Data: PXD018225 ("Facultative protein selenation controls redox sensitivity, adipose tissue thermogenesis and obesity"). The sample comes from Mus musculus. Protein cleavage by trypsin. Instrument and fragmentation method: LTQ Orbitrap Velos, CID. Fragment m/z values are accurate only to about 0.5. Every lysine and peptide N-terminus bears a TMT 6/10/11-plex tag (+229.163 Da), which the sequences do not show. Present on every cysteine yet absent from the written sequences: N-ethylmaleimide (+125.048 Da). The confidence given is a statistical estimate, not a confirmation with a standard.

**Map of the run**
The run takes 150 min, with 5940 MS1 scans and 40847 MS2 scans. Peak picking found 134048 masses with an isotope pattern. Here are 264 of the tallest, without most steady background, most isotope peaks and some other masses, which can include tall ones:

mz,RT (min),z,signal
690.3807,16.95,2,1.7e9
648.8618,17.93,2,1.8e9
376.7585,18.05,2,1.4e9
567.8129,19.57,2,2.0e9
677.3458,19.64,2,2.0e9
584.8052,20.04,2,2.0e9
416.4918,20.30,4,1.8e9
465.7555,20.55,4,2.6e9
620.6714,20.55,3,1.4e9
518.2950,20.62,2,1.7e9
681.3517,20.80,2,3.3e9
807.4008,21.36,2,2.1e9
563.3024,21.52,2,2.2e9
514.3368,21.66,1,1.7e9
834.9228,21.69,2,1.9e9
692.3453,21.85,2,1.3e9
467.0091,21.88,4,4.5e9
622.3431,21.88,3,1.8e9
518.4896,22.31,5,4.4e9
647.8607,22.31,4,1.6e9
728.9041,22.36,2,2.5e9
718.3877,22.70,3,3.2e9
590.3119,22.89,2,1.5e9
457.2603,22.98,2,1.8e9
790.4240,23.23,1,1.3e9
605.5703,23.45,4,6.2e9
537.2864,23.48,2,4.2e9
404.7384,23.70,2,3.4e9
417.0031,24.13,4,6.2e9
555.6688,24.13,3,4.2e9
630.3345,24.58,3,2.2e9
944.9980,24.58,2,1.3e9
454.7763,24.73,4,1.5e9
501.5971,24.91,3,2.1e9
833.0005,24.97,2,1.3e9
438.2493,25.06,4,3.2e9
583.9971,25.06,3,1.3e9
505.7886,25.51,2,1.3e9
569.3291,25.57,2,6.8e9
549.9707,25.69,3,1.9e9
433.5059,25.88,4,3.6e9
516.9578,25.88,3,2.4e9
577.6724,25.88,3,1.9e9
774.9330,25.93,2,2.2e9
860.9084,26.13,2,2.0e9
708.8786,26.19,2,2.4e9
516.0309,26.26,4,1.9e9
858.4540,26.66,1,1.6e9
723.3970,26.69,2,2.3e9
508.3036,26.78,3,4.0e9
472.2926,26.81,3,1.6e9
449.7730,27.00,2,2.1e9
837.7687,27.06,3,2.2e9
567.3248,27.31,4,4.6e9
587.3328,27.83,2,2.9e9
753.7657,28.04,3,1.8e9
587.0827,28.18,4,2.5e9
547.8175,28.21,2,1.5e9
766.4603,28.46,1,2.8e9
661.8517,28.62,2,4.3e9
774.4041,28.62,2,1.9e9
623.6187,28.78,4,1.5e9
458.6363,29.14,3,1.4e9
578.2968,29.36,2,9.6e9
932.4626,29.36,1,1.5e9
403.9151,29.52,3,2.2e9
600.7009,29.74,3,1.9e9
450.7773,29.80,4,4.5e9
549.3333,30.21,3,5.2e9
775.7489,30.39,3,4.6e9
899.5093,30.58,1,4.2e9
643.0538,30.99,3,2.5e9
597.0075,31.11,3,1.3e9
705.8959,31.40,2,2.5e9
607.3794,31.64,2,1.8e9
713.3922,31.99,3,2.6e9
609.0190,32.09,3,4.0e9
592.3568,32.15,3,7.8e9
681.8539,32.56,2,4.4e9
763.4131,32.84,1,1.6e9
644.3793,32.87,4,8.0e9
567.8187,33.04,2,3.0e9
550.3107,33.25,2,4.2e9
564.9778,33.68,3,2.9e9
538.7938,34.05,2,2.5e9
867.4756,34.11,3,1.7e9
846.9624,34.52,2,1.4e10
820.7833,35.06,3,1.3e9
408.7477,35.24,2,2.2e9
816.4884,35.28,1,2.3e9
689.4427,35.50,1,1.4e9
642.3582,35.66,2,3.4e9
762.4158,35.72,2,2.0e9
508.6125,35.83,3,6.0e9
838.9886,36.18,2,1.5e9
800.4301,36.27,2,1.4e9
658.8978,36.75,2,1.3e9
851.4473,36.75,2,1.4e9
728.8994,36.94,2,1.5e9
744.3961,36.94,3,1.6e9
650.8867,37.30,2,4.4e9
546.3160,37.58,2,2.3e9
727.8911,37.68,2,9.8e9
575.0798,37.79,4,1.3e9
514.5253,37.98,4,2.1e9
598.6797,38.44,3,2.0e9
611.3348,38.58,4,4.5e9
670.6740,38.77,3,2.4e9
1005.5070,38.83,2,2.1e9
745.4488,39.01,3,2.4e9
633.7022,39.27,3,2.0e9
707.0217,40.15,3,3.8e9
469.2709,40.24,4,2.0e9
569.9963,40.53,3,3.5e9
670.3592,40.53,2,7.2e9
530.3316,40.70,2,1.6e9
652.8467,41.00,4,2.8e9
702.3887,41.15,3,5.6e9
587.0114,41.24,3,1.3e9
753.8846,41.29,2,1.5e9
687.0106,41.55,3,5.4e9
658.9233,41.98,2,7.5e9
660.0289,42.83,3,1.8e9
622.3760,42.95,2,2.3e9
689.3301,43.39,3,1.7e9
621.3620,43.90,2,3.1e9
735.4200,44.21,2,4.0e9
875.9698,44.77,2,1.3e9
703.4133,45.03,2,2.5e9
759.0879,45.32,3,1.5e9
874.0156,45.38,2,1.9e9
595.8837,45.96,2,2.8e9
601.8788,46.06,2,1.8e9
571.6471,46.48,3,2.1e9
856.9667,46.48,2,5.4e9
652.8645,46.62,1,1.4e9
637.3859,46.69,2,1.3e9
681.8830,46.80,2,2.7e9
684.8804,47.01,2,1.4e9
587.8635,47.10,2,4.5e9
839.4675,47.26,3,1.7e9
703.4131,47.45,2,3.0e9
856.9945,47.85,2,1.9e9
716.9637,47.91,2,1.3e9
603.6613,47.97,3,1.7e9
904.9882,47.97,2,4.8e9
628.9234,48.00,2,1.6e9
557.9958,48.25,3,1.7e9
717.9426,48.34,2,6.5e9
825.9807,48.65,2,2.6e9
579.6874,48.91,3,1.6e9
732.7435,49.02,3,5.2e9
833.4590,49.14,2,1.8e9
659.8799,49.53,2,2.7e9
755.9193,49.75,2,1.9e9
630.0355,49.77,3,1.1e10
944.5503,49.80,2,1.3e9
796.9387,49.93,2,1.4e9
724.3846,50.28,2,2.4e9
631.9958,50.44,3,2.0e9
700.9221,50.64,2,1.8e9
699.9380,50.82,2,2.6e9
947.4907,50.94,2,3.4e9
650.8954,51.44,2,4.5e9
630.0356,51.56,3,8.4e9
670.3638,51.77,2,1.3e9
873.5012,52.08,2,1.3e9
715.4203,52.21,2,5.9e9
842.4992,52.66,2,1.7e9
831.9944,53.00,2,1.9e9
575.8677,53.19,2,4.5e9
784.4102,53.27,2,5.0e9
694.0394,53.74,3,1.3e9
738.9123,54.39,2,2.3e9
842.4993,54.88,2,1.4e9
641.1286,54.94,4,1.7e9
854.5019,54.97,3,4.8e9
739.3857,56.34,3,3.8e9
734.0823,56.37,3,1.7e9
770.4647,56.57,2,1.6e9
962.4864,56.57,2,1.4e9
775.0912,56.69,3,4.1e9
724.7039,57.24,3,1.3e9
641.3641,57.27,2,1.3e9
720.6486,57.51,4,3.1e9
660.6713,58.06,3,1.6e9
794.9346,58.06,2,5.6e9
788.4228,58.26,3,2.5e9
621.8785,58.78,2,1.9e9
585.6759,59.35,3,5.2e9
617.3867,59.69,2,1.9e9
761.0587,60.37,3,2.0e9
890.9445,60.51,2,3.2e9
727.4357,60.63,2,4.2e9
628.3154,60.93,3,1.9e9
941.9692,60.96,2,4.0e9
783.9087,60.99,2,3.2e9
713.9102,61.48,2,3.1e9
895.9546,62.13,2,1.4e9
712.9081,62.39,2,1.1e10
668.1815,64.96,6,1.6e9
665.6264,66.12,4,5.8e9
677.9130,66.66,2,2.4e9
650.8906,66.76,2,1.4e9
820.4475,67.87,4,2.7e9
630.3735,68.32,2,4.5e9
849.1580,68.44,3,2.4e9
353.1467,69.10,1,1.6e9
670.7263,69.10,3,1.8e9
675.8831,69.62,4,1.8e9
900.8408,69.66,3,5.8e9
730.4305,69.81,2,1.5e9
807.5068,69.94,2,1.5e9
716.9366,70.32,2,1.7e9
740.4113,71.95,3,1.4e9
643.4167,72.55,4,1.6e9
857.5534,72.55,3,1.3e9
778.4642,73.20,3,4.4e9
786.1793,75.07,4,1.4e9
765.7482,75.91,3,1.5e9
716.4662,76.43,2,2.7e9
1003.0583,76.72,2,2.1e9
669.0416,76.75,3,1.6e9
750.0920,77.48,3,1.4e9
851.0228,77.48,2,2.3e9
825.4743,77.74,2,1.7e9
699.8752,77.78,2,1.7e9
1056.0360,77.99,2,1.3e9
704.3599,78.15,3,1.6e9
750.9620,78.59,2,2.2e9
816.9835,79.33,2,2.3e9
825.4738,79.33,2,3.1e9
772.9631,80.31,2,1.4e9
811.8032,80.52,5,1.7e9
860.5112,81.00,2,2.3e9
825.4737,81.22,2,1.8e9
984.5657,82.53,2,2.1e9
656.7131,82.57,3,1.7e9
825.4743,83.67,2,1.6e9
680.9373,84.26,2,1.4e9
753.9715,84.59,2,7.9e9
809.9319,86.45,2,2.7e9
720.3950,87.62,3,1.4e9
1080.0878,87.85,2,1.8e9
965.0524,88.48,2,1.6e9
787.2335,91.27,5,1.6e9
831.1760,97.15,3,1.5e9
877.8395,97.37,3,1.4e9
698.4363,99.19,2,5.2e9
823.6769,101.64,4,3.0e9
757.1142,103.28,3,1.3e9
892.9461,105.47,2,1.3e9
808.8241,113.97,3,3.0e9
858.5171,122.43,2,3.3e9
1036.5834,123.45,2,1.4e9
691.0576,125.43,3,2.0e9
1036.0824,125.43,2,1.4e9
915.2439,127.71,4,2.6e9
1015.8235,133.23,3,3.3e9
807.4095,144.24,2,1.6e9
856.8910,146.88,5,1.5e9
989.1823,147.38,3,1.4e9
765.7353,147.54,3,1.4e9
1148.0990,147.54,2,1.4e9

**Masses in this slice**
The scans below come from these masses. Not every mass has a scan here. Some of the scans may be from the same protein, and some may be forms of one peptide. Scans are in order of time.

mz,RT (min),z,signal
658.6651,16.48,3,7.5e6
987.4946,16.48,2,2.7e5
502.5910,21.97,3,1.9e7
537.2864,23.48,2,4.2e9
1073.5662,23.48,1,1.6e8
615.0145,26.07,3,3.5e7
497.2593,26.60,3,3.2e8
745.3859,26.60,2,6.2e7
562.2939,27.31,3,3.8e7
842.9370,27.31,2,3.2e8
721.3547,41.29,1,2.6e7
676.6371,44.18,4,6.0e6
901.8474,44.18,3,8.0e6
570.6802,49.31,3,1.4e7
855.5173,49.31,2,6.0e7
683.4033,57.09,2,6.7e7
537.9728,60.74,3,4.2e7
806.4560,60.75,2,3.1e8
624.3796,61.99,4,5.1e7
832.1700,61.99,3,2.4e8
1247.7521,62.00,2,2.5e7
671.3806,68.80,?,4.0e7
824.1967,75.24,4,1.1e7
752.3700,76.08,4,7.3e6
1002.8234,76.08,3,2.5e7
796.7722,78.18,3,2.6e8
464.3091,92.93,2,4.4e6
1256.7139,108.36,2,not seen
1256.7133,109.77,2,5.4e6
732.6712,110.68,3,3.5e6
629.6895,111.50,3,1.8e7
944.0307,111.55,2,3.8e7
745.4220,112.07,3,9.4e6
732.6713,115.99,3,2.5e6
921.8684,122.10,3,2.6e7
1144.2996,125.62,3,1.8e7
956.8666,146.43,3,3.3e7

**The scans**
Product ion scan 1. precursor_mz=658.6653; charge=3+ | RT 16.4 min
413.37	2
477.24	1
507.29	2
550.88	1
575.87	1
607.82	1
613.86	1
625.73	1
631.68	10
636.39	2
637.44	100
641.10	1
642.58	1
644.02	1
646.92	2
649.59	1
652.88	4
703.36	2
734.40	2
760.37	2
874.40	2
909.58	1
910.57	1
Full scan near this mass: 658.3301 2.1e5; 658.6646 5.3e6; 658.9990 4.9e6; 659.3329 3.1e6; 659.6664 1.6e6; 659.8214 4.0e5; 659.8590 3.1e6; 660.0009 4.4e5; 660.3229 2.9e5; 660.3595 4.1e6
Peak annotations: b4++ = 413.37 | y12-NH3++ = 631.68 | b8++ = 636.39 | precursor-H2O+++ = 652.88 | y7 = 703.36
Proposed peptide: RFYEQM[Oxidation]NGPVTSGSR [90%]

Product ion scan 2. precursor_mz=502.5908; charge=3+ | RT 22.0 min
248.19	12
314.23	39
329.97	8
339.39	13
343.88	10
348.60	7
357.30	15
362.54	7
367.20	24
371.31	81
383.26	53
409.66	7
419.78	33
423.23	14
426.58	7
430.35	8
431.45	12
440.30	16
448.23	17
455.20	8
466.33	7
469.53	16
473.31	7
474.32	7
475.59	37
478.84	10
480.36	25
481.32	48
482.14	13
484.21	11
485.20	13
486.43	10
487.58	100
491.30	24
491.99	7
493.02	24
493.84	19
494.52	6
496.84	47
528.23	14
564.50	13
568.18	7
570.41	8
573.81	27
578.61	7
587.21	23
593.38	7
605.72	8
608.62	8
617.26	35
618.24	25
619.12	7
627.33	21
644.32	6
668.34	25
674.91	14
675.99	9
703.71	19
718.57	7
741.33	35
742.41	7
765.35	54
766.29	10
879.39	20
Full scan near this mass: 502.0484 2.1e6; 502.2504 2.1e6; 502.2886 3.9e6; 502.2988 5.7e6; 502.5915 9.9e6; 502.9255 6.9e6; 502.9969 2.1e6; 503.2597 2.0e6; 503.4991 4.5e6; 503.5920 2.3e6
Peak annotations: b3++ = 314.23 | b1 = 367.20 | b4++ = 371.31 | y6++ = 383.26 | b5++ = 419.78 | y7++ = 440.30 | y3 = 448.23 | b2 = 480.36 | precursor-H2O+++ = 496.84 | y9++ = 570.41 | b3 = 627.33 | y5 = 668.34 | b4 = 741.33 | b4 isotope = 742.41 | y6 = 765.35 | y6 isotope = 766.29 | y7 = 879.39
Proposed peptide: HLM[Oxidation]NPYGSWR [98%]

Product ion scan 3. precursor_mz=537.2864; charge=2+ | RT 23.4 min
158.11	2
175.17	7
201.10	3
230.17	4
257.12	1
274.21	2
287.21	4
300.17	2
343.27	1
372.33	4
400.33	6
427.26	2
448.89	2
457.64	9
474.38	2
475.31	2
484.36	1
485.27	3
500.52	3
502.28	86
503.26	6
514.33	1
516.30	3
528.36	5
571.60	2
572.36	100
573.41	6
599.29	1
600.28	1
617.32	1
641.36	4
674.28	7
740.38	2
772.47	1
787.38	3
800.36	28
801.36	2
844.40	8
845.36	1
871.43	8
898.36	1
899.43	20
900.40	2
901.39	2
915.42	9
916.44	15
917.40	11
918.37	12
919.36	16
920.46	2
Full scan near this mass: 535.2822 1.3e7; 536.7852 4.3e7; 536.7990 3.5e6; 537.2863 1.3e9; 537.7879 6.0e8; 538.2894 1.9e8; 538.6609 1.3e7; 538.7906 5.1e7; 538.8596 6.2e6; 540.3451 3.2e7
Peak annotations: y1 = 175.17 | y2 = 274.21 | b1 = 287.21 | y4-H2O++ = 300.17 | a2 = 372.33 | b2 = 400.33 | y3-NH3 = 485.27 | y3 = 502.28 | y3 isotope = 503.26 | precursor-H2O++ = 528.36 | b4 = 572.36 | b4 isotope = 573.41 | y4-H2O = 599.29 | y5 = 674.28 | y6 = 787.38 | b5 = 800.36 | b5 isotope = 801.36 | a6 = 871.43 | b6 = 899.43 | b6 isotope = 900.40
Proposed peptide: GIGDCVR [99%]

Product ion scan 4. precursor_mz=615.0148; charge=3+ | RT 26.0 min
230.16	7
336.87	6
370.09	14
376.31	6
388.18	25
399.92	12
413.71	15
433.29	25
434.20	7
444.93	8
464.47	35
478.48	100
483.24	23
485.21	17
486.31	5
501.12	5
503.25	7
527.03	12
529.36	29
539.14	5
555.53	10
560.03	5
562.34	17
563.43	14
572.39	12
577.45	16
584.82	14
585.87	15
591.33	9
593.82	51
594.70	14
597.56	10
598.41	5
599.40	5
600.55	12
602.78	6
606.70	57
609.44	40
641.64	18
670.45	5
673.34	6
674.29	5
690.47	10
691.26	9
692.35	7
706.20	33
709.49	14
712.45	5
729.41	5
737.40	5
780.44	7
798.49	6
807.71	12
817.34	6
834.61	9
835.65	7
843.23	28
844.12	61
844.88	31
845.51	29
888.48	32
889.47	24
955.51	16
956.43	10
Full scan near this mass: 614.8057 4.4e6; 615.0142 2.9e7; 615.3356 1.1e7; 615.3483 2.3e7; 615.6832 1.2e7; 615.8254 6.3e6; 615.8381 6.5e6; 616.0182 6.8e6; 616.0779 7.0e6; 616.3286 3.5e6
Peak annotations: -
Proposed peptide: unidentified

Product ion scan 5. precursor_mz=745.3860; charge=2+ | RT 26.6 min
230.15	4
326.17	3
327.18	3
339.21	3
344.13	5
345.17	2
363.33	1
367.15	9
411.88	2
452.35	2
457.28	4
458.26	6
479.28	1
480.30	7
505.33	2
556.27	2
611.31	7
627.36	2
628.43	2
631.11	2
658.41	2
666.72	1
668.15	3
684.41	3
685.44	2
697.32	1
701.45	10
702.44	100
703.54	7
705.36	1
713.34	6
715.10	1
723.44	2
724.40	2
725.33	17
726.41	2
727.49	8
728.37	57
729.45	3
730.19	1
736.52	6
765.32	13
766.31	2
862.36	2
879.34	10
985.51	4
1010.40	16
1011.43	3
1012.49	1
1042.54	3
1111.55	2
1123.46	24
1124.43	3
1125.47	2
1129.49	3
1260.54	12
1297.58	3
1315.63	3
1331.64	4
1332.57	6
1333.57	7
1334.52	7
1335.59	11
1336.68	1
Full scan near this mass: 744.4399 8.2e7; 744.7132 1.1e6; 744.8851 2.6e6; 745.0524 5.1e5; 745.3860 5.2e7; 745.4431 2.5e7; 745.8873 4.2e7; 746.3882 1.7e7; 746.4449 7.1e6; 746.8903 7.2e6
Relative to scan 2, the neutral mass is about 15.99 Da lighter. Recurring here: that scan's b1, b2, y5, y6 and y7. Shifted by that mass: scan 2's b3 to 611.31, b4 to 725.33.
Peak annotations: a1 = 339.21 | y2-NH3 = 344.13 | b1 = 367.15 | b2 = 480.30 | b3 = 611.31 | y5 = 668.15 | b4 = 725.33 | b4 isotope = 726.41 | precursor-H2O++ = 736.52 | y6 = 765.32 | y6 isotope = 766.31 | y7 = 879.34 | b6 = 985.51 | y8 = 1010.40 | y8 isotope = 1011.43 | b7 = 1042.54 | b8-H2O = 1111.55 | y9 = 1123.46 | y9 isotope = 1124.43 | b8 = 1129.49 | b9-H2O = 1297.58 | b9 = 1315.63
Proposed peptide: HLMNPYGSWR [99%]

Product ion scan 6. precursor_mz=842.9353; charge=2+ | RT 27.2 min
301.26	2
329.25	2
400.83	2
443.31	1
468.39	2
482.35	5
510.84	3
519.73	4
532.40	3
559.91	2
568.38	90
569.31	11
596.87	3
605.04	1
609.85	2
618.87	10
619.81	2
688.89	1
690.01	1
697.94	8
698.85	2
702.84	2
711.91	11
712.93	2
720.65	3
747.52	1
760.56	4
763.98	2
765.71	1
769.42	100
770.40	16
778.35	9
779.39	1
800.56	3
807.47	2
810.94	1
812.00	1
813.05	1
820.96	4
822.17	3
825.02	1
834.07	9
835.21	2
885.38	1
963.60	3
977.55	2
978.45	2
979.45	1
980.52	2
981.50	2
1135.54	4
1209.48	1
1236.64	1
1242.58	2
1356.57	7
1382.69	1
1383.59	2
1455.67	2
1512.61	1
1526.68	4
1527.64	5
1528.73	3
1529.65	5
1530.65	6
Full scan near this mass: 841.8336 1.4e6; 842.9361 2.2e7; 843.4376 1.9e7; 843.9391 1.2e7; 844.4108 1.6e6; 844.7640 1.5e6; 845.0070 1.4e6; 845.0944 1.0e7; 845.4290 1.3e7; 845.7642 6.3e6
Peak annotations: b1 = 329.25 | b5++ = 510.84 | b6++ = 568.38 | b7++ = 618.87 | b8++ = 711.91 | b9++ = 769.42 | b3 = 800.56 | precursor-H2O++ = 834.07 | b4 = 963.60 | b6 = 1135.54 | y8 = 1242.58 | y9 = 1356.57
Proposed peptide: VNKYGDTWDE [99%]

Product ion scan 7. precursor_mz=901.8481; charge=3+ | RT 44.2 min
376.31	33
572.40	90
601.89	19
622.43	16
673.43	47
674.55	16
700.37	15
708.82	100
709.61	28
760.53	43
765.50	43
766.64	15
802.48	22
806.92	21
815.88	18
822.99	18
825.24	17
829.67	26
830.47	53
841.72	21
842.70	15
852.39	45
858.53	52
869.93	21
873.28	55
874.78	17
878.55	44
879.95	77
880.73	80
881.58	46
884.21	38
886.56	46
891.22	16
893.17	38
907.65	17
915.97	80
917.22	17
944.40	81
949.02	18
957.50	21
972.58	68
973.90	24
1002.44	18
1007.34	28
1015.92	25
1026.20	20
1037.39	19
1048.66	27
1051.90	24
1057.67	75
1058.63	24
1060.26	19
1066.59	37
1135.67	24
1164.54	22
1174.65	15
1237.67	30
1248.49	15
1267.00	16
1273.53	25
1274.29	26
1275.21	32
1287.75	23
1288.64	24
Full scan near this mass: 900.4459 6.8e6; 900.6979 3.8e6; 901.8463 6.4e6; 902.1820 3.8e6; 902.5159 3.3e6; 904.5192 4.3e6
Peak annotations: y1 = 376.31 | y3 = 572.40 | y4 = 673.43 | y4 isotope = 674.55 | b9++ = 708.82 | y5 = 760.53 | b10++ = 765.50 | b11-H2O++ = 806.92 | b11++ = 815.88 | y6 = 873.28 | y12++ = 880.73 | b13++ = 915.97 | b7 = 944.40 | b14++ = 972.58 | y7 = 1002.44 | b15++ = 1015.92 | b16++ = 1066.59 | b18++ = 1164.54 | y9 = 1174.65 | y10 = 1287.75
Proposed peptide: SVQNGNDKDITAELSTPVK [99%]

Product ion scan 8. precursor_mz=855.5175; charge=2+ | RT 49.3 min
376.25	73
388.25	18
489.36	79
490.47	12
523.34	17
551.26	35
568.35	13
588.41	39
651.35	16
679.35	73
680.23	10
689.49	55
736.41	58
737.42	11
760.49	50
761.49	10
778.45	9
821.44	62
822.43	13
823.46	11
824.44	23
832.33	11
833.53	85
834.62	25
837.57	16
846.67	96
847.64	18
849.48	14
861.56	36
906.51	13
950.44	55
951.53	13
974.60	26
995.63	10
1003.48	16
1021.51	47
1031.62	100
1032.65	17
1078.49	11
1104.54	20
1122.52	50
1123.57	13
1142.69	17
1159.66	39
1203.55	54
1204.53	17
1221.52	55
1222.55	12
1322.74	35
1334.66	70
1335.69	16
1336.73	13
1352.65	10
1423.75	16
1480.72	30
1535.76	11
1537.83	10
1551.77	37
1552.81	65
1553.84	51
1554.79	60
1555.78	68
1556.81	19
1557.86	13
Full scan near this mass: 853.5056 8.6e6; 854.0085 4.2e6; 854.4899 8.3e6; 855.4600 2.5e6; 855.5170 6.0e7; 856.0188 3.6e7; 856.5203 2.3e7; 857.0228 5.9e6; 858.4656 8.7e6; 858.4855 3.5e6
Peak annotations: y1 = 376.25 | b2 = 388.25 | y2 = 489.36 | y2 isotope = 490.47 | a3 = 523.34 | b3 = 551.26 | y3 = 588.41 | a4 = 651.35 | b4 = 679.35 | b4 isotope = 680.23 | y4 = 689.49 | b5 = 736.41 | b5 isotope = 737.42 | y5 = 760.49 | y5 isotope = 761.49 | b6-NH3 = 832.33 | precursor-H2O++ = 846.67 | b6 = 849.48 | y6 = 861.56 | b7 = 950.44 | b7 isotope = 951.53 | y7 = 974.60 | b8-H2O = 1003.48 | b8 = 1021.51 | y8 = 1031.62 | y8 isotope = 1032.65 | b9-H2O = 1104.54 | b9 = 1122.52 | b9 isotope = 1123.57 | y9-NH3 = 1142.69 | y9 = 1159.66 | b10 = 1221.52 | b10 isotope = 1222.55 | y10 = 1322.74 | b11 = 1334.66 | b11 isotope = 1335.69 | y11 = 1423.75
Proposed peptide: GTYQGLTATVLK [99%]

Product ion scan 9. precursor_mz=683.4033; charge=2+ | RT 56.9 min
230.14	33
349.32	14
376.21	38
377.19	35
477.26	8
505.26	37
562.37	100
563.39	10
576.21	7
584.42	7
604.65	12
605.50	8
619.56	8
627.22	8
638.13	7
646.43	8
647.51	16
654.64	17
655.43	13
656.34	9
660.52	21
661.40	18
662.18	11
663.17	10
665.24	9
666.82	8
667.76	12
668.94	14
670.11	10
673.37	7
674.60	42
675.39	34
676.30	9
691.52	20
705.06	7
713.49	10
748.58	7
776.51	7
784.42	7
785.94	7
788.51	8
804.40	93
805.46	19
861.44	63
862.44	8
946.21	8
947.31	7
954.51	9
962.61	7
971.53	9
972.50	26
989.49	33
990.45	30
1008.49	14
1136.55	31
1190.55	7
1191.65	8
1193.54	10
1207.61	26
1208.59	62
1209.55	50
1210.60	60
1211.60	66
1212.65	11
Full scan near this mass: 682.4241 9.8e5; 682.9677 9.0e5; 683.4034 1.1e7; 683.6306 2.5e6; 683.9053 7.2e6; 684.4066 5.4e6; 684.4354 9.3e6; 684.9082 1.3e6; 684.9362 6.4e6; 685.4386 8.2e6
Peak annotations: a1 = 349.32 | y1 = 376.21 | a2 = 477.26 | b2 = 505.26 | y2 or b3 = 562.37 | y3-H2O = 673.37 | precursor-H2O++ = 674.60 | y3 = 691.52 | y4 = 804.40 | y4 isotope = 805.46 | y5 = 861.44 | y5 isotope = 862.44 | y6-H2O = 971.53 | b6-H2O or y6-NH3 = 972.50 | y6 = 989.49
Proposed peptide: FQGLEWK [99%]

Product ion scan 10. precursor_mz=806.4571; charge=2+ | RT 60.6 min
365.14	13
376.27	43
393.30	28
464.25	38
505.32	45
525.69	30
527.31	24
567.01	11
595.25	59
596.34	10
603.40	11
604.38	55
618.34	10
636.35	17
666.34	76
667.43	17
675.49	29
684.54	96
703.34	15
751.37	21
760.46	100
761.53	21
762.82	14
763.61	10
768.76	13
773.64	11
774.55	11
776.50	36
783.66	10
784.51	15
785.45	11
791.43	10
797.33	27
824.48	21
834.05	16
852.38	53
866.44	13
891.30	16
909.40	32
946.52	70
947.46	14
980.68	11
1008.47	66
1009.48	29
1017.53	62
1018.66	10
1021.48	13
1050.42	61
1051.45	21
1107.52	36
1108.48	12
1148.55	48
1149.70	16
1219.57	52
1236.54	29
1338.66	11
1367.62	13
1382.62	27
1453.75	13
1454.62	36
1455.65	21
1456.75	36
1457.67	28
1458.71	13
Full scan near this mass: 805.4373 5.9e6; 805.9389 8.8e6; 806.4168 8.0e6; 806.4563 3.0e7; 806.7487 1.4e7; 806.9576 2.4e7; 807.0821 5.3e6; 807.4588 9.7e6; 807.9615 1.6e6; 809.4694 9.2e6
Peak annotations: a1 = 365.14 | y1 = 376.27 | b1 = 393.30 | b2 = 464.25 | y2 = 505.32 | b3 = 595.25 | b3 isotope = 596.34 | y3 = 604.38 | b4 = 666.34 | b4 isotope = 667.43 | y4 = 703.34 | y5 = 760.46 | y5 isotope = 761.53 | precursor-H2O++ = 797.33 | b5 = 852.38 | b6-H2O = 891.30 | b6 = 909.40 | y6 = 946.52 | y6 isotope = 947.46 | b7 = 1008.47 | b7 isotope = 1009.48 | y7 = 1017.53 | y7 isotope = 1018.66 | b8 = 1107.52 | b8 isotope = 1108.48 | y8 = 1148.55 | y8 isotope = 1149.70 | y9 = 1219.57 | b9 = 1236.54
Proposed peptide: YAMAWGVVEK [99%]

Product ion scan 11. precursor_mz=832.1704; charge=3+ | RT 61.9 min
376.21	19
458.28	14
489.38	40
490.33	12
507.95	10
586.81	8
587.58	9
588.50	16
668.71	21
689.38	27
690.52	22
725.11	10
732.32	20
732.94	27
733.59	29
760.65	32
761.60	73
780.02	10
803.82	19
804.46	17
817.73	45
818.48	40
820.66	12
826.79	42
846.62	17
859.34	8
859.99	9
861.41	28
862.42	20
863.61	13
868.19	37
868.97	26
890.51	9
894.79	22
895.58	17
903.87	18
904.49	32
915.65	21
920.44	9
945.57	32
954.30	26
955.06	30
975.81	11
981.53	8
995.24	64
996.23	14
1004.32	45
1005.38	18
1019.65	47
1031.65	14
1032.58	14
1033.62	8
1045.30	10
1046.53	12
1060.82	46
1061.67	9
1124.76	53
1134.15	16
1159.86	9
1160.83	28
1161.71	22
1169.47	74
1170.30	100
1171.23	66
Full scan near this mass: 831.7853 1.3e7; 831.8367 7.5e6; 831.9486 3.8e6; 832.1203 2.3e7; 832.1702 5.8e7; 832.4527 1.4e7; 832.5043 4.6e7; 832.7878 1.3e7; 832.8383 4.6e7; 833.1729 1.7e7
Relative to scan 8, the neutral mass is about 784.47 Da heavier. Shared peaks include that scan's y1, y2, y3, y4, y5, y6, y8 and y9.
Peak annotations: y1 = 376.21 | y2 = 489.38 | y2 isotope = 490.33 | b7++ = 586.81 | y3 = 588.50 | b8++ = 668.71 | y4 = 689.38 | y5 = 760.65 | b11++ = 817.73 | y6 = 861.41 | y6 isotope = 862.42 | b12++ = 868.19 | b13++ = 903.87 | b14++ = 954.30 | y8 = 1031.65 | y9 = 1159.86
Proposed peptide: EQGLKGTYQGLTATVLK [99%]

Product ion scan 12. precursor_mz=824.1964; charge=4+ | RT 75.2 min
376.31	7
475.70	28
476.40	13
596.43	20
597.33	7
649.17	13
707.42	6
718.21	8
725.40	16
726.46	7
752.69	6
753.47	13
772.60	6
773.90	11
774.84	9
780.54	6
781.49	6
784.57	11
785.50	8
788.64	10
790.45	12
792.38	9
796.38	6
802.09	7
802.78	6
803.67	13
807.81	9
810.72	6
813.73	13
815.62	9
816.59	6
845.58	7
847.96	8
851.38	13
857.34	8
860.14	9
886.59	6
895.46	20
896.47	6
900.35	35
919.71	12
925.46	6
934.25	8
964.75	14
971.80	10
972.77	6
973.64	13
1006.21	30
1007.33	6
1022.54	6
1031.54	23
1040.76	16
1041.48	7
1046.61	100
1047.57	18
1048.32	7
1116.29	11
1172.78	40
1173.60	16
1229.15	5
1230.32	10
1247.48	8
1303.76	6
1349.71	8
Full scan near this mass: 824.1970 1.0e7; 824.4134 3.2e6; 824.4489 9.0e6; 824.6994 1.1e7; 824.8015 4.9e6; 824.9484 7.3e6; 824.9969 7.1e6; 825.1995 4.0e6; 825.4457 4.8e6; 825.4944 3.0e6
Peak annotations: -
Proposed peptide: no peptide assigned

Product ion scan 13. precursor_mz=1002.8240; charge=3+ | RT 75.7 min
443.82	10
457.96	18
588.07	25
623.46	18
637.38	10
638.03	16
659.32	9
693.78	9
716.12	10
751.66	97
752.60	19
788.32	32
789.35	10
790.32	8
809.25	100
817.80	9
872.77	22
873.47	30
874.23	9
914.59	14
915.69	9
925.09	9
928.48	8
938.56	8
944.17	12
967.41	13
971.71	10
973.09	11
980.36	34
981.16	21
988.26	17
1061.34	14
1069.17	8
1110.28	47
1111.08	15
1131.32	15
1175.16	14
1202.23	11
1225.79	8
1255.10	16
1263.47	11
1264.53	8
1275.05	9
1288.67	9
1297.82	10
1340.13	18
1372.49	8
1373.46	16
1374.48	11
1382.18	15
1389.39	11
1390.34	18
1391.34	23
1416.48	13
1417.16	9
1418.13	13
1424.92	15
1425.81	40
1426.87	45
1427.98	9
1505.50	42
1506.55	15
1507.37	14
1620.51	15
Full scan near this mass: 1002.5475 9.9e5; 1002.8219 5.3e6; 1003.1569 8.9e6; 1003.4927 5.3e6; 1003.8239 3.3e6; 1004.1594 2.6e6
Peak annotations: b4++ or b2 = 457.96 | b6++ = 588.07 | b7++ = 637.38 | y5 = 659.32 | b8++ = 693.78 | b9++ = 751.66 | y6 = 788.32 | y6 isotope = 789.35 | b10++ = 809.25 | b11++ = 872.77 | b4 = 914.59 | b4 isotope = 915.69 | b12++ = 938.56 | b14++ = 1110.28 | y8 = 1131.32 | y17++ = 1225.79 | y18++ = 1275.05 | b16++ = 1288.67 | y10 = 1390.34 | b19++ = 1416.48 | y11 = 1505.50 | y11 isotope = 1506.55 | y12 = 1620.51
Proposed peptide: VEVKPYVLDDQMCDECQGAR [99%]

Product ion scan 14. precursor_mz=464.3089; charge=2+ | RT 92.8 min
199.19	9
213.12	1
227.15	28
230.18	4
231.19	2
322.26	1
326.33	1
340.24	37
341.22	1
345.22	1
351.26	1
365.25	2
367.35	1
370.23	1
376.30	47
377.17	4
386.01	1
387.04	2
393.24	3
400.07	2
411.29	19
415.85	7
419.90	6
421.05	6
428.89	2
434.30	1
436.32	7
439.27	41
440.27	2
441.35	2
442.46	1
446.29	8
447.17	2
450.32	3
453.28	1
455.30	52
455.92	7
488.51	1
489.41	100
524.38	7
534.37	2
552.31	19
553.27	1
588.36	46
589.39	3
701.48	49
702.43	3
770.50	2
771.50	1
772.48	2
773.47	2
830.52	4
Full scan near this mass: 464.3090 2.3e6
Peak annotations: -
Proposed peptide: no peptide assigned

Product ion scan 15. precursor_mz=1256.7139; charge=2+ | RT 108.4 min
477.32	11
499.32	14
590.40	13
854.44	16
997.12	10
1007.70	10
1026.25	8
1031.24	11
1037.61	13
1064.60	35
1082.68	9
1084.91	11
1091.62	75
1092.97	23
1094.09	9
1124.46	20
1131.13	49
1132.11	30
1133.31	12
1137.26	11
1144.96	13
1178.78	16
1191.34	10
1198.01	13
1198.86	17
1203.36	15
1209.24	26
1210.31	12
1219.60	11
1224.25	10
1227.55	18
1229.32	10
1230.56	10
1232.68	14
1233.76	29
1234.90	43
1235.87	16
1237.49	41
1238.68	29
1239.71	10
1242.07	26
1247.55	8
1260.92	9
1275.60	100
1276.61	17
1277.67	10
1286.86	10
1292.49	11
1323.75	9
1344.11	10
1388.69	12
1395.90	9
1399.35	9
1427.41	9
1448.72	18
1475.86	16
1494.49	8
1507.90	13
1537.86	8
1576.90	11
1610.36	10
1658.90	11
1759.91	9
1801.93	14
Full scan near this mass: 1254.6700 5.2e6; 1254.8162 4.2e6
Peak annotations: y2 = 477.32 | b3 = 499.32 | y3 = 590.40 | y5 = 854.44 | y16++ = 1007.70 | b8 = 1037.61 | y7 = 1064.60 | y18++ = 1091.62 | b9 = 1124.46 | y8 = 1178.78 | b10-H2O = 1219.60 | b10 = 1237.49 | b10 isotope = 1238.68 | precursor-H2O++ = 1247.55 | y9 = 1275.60 | y9 isotope = 1276.61 | y10 = 1388.69 | b12 = 1448.72 | y11 = 1475.86 | y12 = 1576.90 | b14 = 1658.90 | b15 = 1759.91 | y14 = 1801.93
Proposed peptide: TPAPS[Formyl]PQTSLPNPITYLTK [85%]

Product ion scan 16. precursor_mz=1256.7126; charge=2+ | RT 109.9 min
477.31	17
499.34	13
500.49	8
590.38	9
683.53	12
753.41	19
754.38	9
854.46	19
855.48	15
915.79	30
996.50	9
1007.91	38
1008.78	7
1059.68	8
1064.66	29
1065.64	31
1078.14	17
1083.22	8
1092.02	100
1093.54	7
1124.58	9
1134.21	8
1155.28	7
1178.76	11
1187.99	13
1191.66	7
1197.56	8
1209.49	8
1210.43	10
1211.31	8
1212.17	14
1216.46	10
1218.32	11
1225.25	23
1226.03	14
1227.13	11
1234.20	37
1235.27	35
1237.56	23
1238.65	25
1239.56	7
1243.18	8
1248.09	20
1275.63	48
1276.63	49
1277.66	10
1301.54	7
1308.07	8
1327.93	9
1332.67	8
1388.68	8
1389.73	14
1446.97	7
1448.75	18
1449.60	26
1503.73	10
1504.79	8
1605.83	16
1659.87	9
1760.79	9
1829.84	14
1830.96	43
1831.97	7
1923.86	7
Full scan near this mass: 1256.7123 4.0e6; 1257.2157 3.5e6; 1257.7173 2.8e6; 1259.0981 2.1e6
Same precursor as scan 15, but 2 min later. A modification may sit on another residue here, which would move the fragments between the two sites. The peaks in common include that scan's y3, y5, y7, y8, y9, y10, y16++ and y18++.
Peak annotations: y2 = 477.31 | b3 = 499.34 | y3 = 590.38 | b5 = 683.53 | y4 = 753.41 | y4 isotope = 754.38 | y5 = 854.46 | y14++ = 915.79 | y16++ = 1007.91 | y7 = 1064.66 | y18++ = 1092.02 | b9 = 1124.58 | y8 = 1178.76 | b10 = 1237.56 | y9 = 1275.63 | y10 = 1388.68 | b12 = 1448.75 | y11 = 1503.73 | y11 isotope = 1504.79 | y14 = 1829.84
Proposed peptide: TPAPSPQTS[Formyl]LPNPITYLTK [80%]; or TPAPSPQT[Formyl]SLPNPITYLTK [10%]
Too few site-determining ions to place the modification firmly.

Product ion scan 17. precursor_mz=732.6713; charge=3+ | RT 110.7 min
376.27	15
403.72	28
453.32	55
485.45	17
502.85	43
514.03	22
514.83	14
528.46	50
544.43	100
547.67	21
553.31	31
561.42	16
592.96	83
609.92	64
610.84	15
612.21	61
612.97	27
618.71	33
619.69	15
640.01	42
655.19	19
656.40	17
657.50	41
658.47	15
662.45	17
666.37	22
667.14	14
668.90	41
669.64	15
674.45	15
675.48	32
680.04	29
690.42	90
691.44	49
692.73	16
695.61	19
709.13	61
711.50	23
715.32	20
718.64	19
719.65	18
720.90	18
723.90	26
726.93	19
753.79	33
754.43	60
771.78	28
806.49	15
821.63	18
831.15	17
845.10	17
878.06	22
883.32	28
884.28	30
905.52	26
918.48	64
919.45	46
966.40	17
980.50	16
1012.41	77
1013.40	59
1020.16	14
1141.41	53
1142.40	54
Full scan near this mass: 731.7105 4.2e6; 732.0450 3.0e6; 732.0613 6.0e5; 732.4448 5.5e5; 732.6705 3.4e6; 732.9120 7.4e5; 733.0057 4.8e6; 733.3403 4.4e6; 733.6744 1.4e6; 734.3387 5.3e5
Peak annotations: b6++ = 528.46 | b3 = 561.42 | b7++ = 592.96 | y12+++ = 618.71 | y8++ = 640.01 | y4 = 655.19 | b8++ = 657.50 | a4 = 662.45 | b4 = 690.42 | b4 isotope = 691.44 | precursor-H2O+++ = 726.93 | y9++ = 753.79 | b9++ = 771.78 | b10++ or y11-H2O++ = 845.10 | y5 = 883.32 | b5 = 918.48 | b5 isotope = 919.45 | y6 = 1012.41 | y6 isotope = 1013.40 | y7 = 1141.41
Proposed peptide: LFAECHEECFWFR [99%]

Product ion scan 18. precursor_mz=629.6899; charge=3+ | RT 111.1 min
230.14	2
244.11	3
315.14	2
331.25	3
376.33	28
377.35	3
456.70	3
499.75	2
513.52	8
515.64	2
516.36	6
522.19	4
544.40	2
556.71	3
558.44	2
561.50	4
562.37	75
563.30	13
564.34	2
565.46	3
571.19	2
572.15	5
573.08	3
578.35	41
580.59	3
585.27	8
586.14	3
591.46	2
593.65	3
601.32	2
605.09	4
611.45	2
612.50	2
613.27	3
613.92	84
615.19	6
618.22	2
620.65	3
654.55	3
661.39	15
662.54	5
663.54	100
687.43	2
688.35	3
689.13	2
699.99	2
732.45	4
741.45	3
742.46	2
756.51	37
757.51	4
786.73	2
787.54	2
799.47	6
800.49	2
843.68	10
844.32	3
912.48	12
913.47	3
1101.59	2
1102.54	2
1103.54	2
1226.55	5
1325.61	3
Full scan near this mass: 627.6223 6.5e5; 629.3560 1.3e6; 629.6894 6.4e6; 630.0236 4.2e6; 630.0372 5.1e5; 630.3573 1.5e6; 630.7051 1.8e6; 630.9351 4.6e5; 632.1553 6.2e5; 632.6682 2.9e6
Peak annotations: y3++ = 331.25 | y1 = 376.33 | y1 isotope = 377.35 | b5++ = 456.70 | b6++ = 513.52 | y2-H2O = 544.40 | y2 = 562.37 | y2 isotope = 563.30 | b2 = 571.19 | b7++ = 578.35 | y8-H2O++ = 585.27 | b8++ = 613.92 | y3 = 661.39 | y3 isotope = 662.54 | b9++ = 663.54 | y4 = 732.45 | b10++ = 756.51 | b4 = 799.47 | b4 isotope = 800.49 | b5 = 912.48 | b5 isotope = 913.47 | b8 = 1226.55 | b9 = 1325.61
Proposed peptide: ICEVINEAVWK [99%]

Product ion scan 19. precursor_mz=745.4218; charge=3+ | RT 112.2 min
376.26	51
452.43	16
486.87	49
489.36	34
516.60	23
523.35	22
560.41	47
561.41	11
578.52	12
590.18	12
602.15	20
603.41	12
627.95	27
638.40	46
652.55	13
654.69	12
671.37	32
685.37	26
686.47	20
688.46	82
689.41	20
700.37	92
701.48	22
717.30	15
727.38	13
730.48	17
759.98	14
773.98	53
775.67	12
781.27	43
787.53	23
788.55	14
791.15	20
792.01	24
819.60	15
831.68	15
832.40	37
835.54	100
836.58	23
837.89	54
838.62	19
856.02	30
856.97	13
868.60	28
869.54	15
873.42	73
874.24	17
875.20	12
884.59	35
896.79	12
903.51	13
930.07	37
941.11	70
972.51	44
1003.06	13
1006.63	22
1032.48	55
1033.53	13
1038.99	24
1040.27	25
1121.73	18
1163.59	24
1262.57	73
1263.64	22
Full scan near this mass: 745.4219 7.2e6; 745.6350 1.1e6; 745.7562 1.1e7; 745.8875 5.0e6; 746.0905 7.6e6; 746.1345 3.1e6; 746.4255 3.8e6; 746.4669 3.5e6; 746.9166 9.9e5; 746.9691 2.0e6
Peak annotations: y1 = 376.26 | y6++ = 486.87 | y2 = 489.36 | y3 = 560.41 | y3 isotope = 561.41 | y8++ = 602.15 | b4 = 685.37 | y4 = 688.46 | y4 isotope = 689.41 | b10++ = 700.37 | b11++ = 773.98 | y11++ = 775.67 | b5 = 832.40 | y5 = 835.54 | y5 isotope = 836.58 | b12++ = 837.89 | b13++ = 873.42 | y13++ = 896.79 | b6 = 903.51 | b14++ = 930.07 | y6 = 972.51 | b7 = 1032.48 | b7 isotope = 1033.53 | b8 = 1163.59 | b9 = 1262.57 | b9 isotope = 1263.64
Proposed peptide: NVELFAEMVHFQALK [99%]

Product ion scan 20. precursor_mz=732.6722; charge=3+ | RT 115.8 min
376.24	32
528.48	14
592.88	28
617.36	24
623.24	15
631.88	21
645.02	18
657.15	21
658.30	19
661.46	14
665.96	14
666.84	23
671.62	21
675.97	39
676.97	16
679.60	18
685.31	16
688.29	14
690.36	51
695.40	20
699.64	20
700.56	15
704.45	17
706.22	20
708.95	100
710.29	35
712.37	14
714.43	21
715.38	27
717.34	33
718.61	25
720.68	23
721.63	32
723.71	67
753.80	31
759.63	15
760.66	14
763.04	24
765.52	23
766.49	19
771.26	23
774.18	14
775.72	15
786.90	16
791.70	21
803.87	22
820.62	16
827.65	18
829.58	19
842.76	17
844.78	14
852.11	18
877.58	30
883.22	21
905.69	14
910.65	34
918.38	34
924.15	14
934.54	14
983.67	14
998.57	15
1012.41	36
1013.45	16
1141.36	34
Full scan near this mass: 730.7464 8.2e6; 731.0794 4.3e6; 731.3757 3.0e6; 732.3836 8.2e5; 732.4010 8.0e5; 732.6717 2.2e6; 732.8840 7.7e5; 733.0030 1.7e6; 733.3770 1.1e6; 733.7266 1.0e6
The same precursor as scan 17, but 5 min later. Shared peaks include scan 17's b5, b6++, b7++, b8++, y5, y6, y7 and y9++.
Peak annotations: b6++ = 528.48 | b7++ = 592.88 | b8++ = 657.15 | b4 = 690.36 | y9++ = 753.80 | b9++ = 771.26 | b10++ or y11-H2O++ = 844.78 | y5 = 883.22 | b5 = 918.38 | y6 = 1012.41 | y6 isotope = 1013.45 | y7 = 1141.36
Proposed peptide: LFAECHEECFWFR [98%]

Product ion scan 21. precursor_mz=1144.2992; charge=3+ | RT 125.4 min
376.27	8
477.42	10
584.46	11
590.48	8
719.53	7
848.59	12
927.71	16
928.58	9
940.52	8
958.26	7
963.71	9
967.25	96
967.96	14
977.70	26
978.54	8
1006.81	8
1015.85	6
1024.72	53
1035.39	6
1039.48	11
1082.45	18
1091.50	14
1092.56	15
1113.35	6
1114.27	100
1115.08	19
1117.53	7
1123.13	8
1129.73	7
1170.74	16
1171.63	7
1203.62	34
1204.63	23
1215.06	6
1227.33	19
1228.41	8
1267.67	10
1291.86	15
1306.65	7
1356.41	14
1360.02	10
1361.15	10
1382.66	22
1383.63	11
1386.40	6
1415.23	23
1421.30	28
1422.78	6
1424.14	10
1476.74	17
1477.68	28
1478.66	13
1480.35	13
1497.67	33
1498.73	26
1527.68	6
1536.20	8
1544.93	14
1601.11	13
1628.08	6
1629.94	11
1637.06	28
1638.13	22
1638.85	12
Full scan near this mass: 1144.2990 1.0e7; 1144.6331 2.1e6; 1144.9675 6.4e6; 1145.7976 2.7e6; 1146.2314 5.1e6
Peak annotations: y1 = 376.27 | y2 = 477.42 | b3 = 584.46 | y3 = 590.48 | y4 = 719.53 | y5 = 848.59 | b5 = 940.52 | y13-H2O++ = 958.26 | y13++ = 967.25 | b12++ = 977.70 | y14++ = 1024.72 | b6 = 1039.48 | y15++ = 1082.45 | b15++ = 1114.27 | b16++ = 1170.74 | y8 = 1203.62 | y8 isotope = 1204.63 | b17++ = 1227.33 | b8 = 1267.67 | b18++ = 1291.86 | b19++ = 1356.41 | y19++ = 1360.02 | b9 = 1382.66 | b9 isotope = 1383.63 | y20++ = 1424.14 | y11 = 1476.74 | b21++ = 1477.68 | y21++ = 1480.35 | b10 = 1497.67 | b10 isotope = 1498.73 | b22++ = 1527.68
Proposed peptide: LQIQCVVEDDKVGTDLLEEEITK picked at isotope +1 [99%]

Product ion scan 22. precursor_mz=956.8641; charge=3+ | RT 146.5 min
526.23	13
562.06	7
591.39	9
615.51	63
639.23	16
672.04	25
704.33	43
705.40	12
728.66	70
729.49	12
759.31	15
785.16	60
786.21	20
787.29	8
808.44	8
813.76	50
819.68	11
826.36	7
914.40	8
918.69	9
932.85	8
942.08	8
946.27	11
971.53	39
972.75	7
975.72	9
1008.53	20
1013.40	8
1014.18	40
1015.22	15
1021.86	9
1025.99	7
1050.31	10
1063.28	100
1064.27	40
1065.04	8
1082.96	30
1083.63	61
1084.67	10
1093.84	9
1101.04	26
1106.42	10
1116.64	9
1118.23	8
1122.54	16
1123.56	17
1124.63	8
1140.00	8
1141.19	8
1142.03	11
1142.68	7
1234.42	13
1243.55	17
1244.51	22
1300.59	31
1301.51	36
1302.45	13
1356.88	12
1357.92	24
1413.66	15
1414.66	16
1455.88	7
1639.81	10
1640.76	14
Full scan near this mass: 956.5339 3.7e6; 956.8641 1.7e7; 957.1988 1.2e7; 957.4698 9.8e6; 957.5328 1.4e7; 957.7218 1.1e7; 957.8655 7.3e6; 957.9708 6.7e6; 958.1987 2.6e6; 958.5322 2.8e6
Peak annotations: y5 = 591.39 | b7++ = 615.51 | b8++ = 672.04 | y6 = 704.33 | y6 isotope = 705.40 | b9++ = 728.66 | b10++ = 785.16 | b11++ = 813.76 | y8 = 918.69 | b14++ = 1025.99 | b15++ = 1082.96 | b16++ = 1140.00 | y18++ = 1142.03 | y10 = 1243.55 | y11 = 1300.59 | y12 = 1413.66 | y12 isotope = 1414.66 | b9 = 1455.88 | y14 = 1639.81
Proposed peptide: EVEGLKDLLLGPCVDLPMTSR [99%]

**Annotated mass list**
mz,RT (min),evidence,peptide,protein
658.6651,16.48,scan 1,RFYEQM[Oxidation]NGPVTSGSR,Eef1d
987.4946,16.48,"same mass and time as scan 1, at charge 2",RFYEQM[Oxidation]NGPVTSGSR,Eef1d
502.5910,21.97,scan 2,HLM[Oxidation]NPYGSWR,Mrpl45
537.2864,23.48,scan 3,GIGDCVR,Slc25a1
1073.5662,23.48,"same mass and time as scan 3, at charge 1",GIGDCVR,Slc25a1
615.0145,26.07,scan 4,unassigned,-
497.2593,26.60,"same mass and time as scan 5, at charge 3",HLMNPYGSWR,Mrpl45
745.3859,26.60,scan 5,HLMNPYGSWR,Mrpl45
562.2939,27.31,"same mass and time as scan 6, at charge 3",VNKYGDTWDE,Ociad1
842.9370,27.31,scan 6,VNKYGDTWDE,Ociad1
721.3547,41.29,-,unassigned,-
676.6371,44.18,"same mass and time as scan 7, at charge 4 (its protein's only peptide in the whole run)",SVQNGNDKDITAELSTPVK,Aftph (rests on one peptide)
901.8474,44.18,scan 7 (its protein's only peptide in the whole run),SVQNGNDKDITAELSTPVK,Aftph (rests on one peptide)
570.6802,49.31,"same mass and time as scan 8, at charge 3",GTYQGLTATVLK,Slc25a1
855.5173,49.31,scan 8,GTYQGLTATVLK,Slc25a1
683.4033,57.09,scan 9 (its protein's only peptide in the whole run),FQGLEWK,Abcb6 (rests on one peptide)
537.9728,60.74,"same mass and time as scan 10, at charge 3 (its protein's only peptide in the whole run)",YAMAWGVVEK,Lactb (rests on one peptide)
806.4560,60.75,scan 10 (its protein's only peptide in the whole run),YAMAWGVVEK,Lactb (rests on one peptide)
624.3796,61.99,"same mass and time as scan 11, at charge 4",EQGLKGTYQGLTATVLK,Slc25a1
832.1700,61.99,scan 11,EQGLKGTYQGLTATVLK,Slc25a1
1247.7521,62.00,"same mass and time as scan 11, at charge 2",EQGLKGTYQGLTATVLK,Slc25a1
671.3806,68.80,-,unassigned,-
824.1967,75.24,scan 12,unassigned,-
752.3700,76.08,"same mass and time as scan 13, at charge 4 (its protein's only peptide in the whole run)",VEVKPYVLDDQMCDECQGAR,Cpeb2 (rests on one peptide)
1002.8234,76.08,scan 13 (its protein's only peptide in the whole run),VEVKPYVLDDQMCDECQGAR,Cpeb2 (rests on one peptide)
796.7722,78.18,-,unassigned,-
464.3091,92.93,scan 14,unassigned,-
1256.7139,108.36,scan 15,TPAPS[Formyl]PQTSLPNPITYLTK,Ndufb10
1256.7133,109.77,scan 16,TPAPSPQTS[Formyl]LPNPITYLTK (site uncertain),Ndufb10
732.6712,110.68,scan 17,LFAECHEECFWFR,Ociad1
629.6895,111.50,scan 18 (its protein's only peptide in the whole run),ICEVINEAVWK,Tpp2 (rests on one peptide)
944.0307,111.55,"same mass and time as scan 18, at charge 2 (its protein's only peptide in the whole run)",ICEVINEAVWK,Tpp2 (rests on one peptide)
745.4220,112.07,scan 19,NVELFAEMVHFQALK,Arhgef2
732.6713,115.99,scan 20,LFAECHEECFWFR,Ociad1
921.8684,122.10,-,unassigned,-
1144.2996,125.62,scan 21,LQIQCVVEDDKVGTDLLEEEITK picked at isotope +1,Eef1d
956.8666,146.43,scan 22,EVEGLKDLLLGPCVDLPMTSR,Arhgef2

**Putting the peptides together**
- Scans 1 and 21: 2 peptides of Elongation factor 1-delta (Eef1d, P57776). These scans cover residues 24-38 and 243-265 of its 281 residues.
- Scans 3, 8 and 11: 3 peptides of Tricarboxylate transport protein, mitochondrial (Slc25a1, Q8JZU2). These scans cover residues 66-72 and 174-190 of its 311 residues.
- Scans 6, 17 and 20: 2 peptides of OCIA domain-containing protein 1 (Ociad1, Q9CRD0). These scans cover residues 34-46 and 238-247 of its 247 residues.
- Scans 19 and 22: 2 peptides of Rho guanine nucleotide exchange factor 2 (Arhgef2, Q60875). These scans cover residues 612-626 and 662-682 of its 985 residues.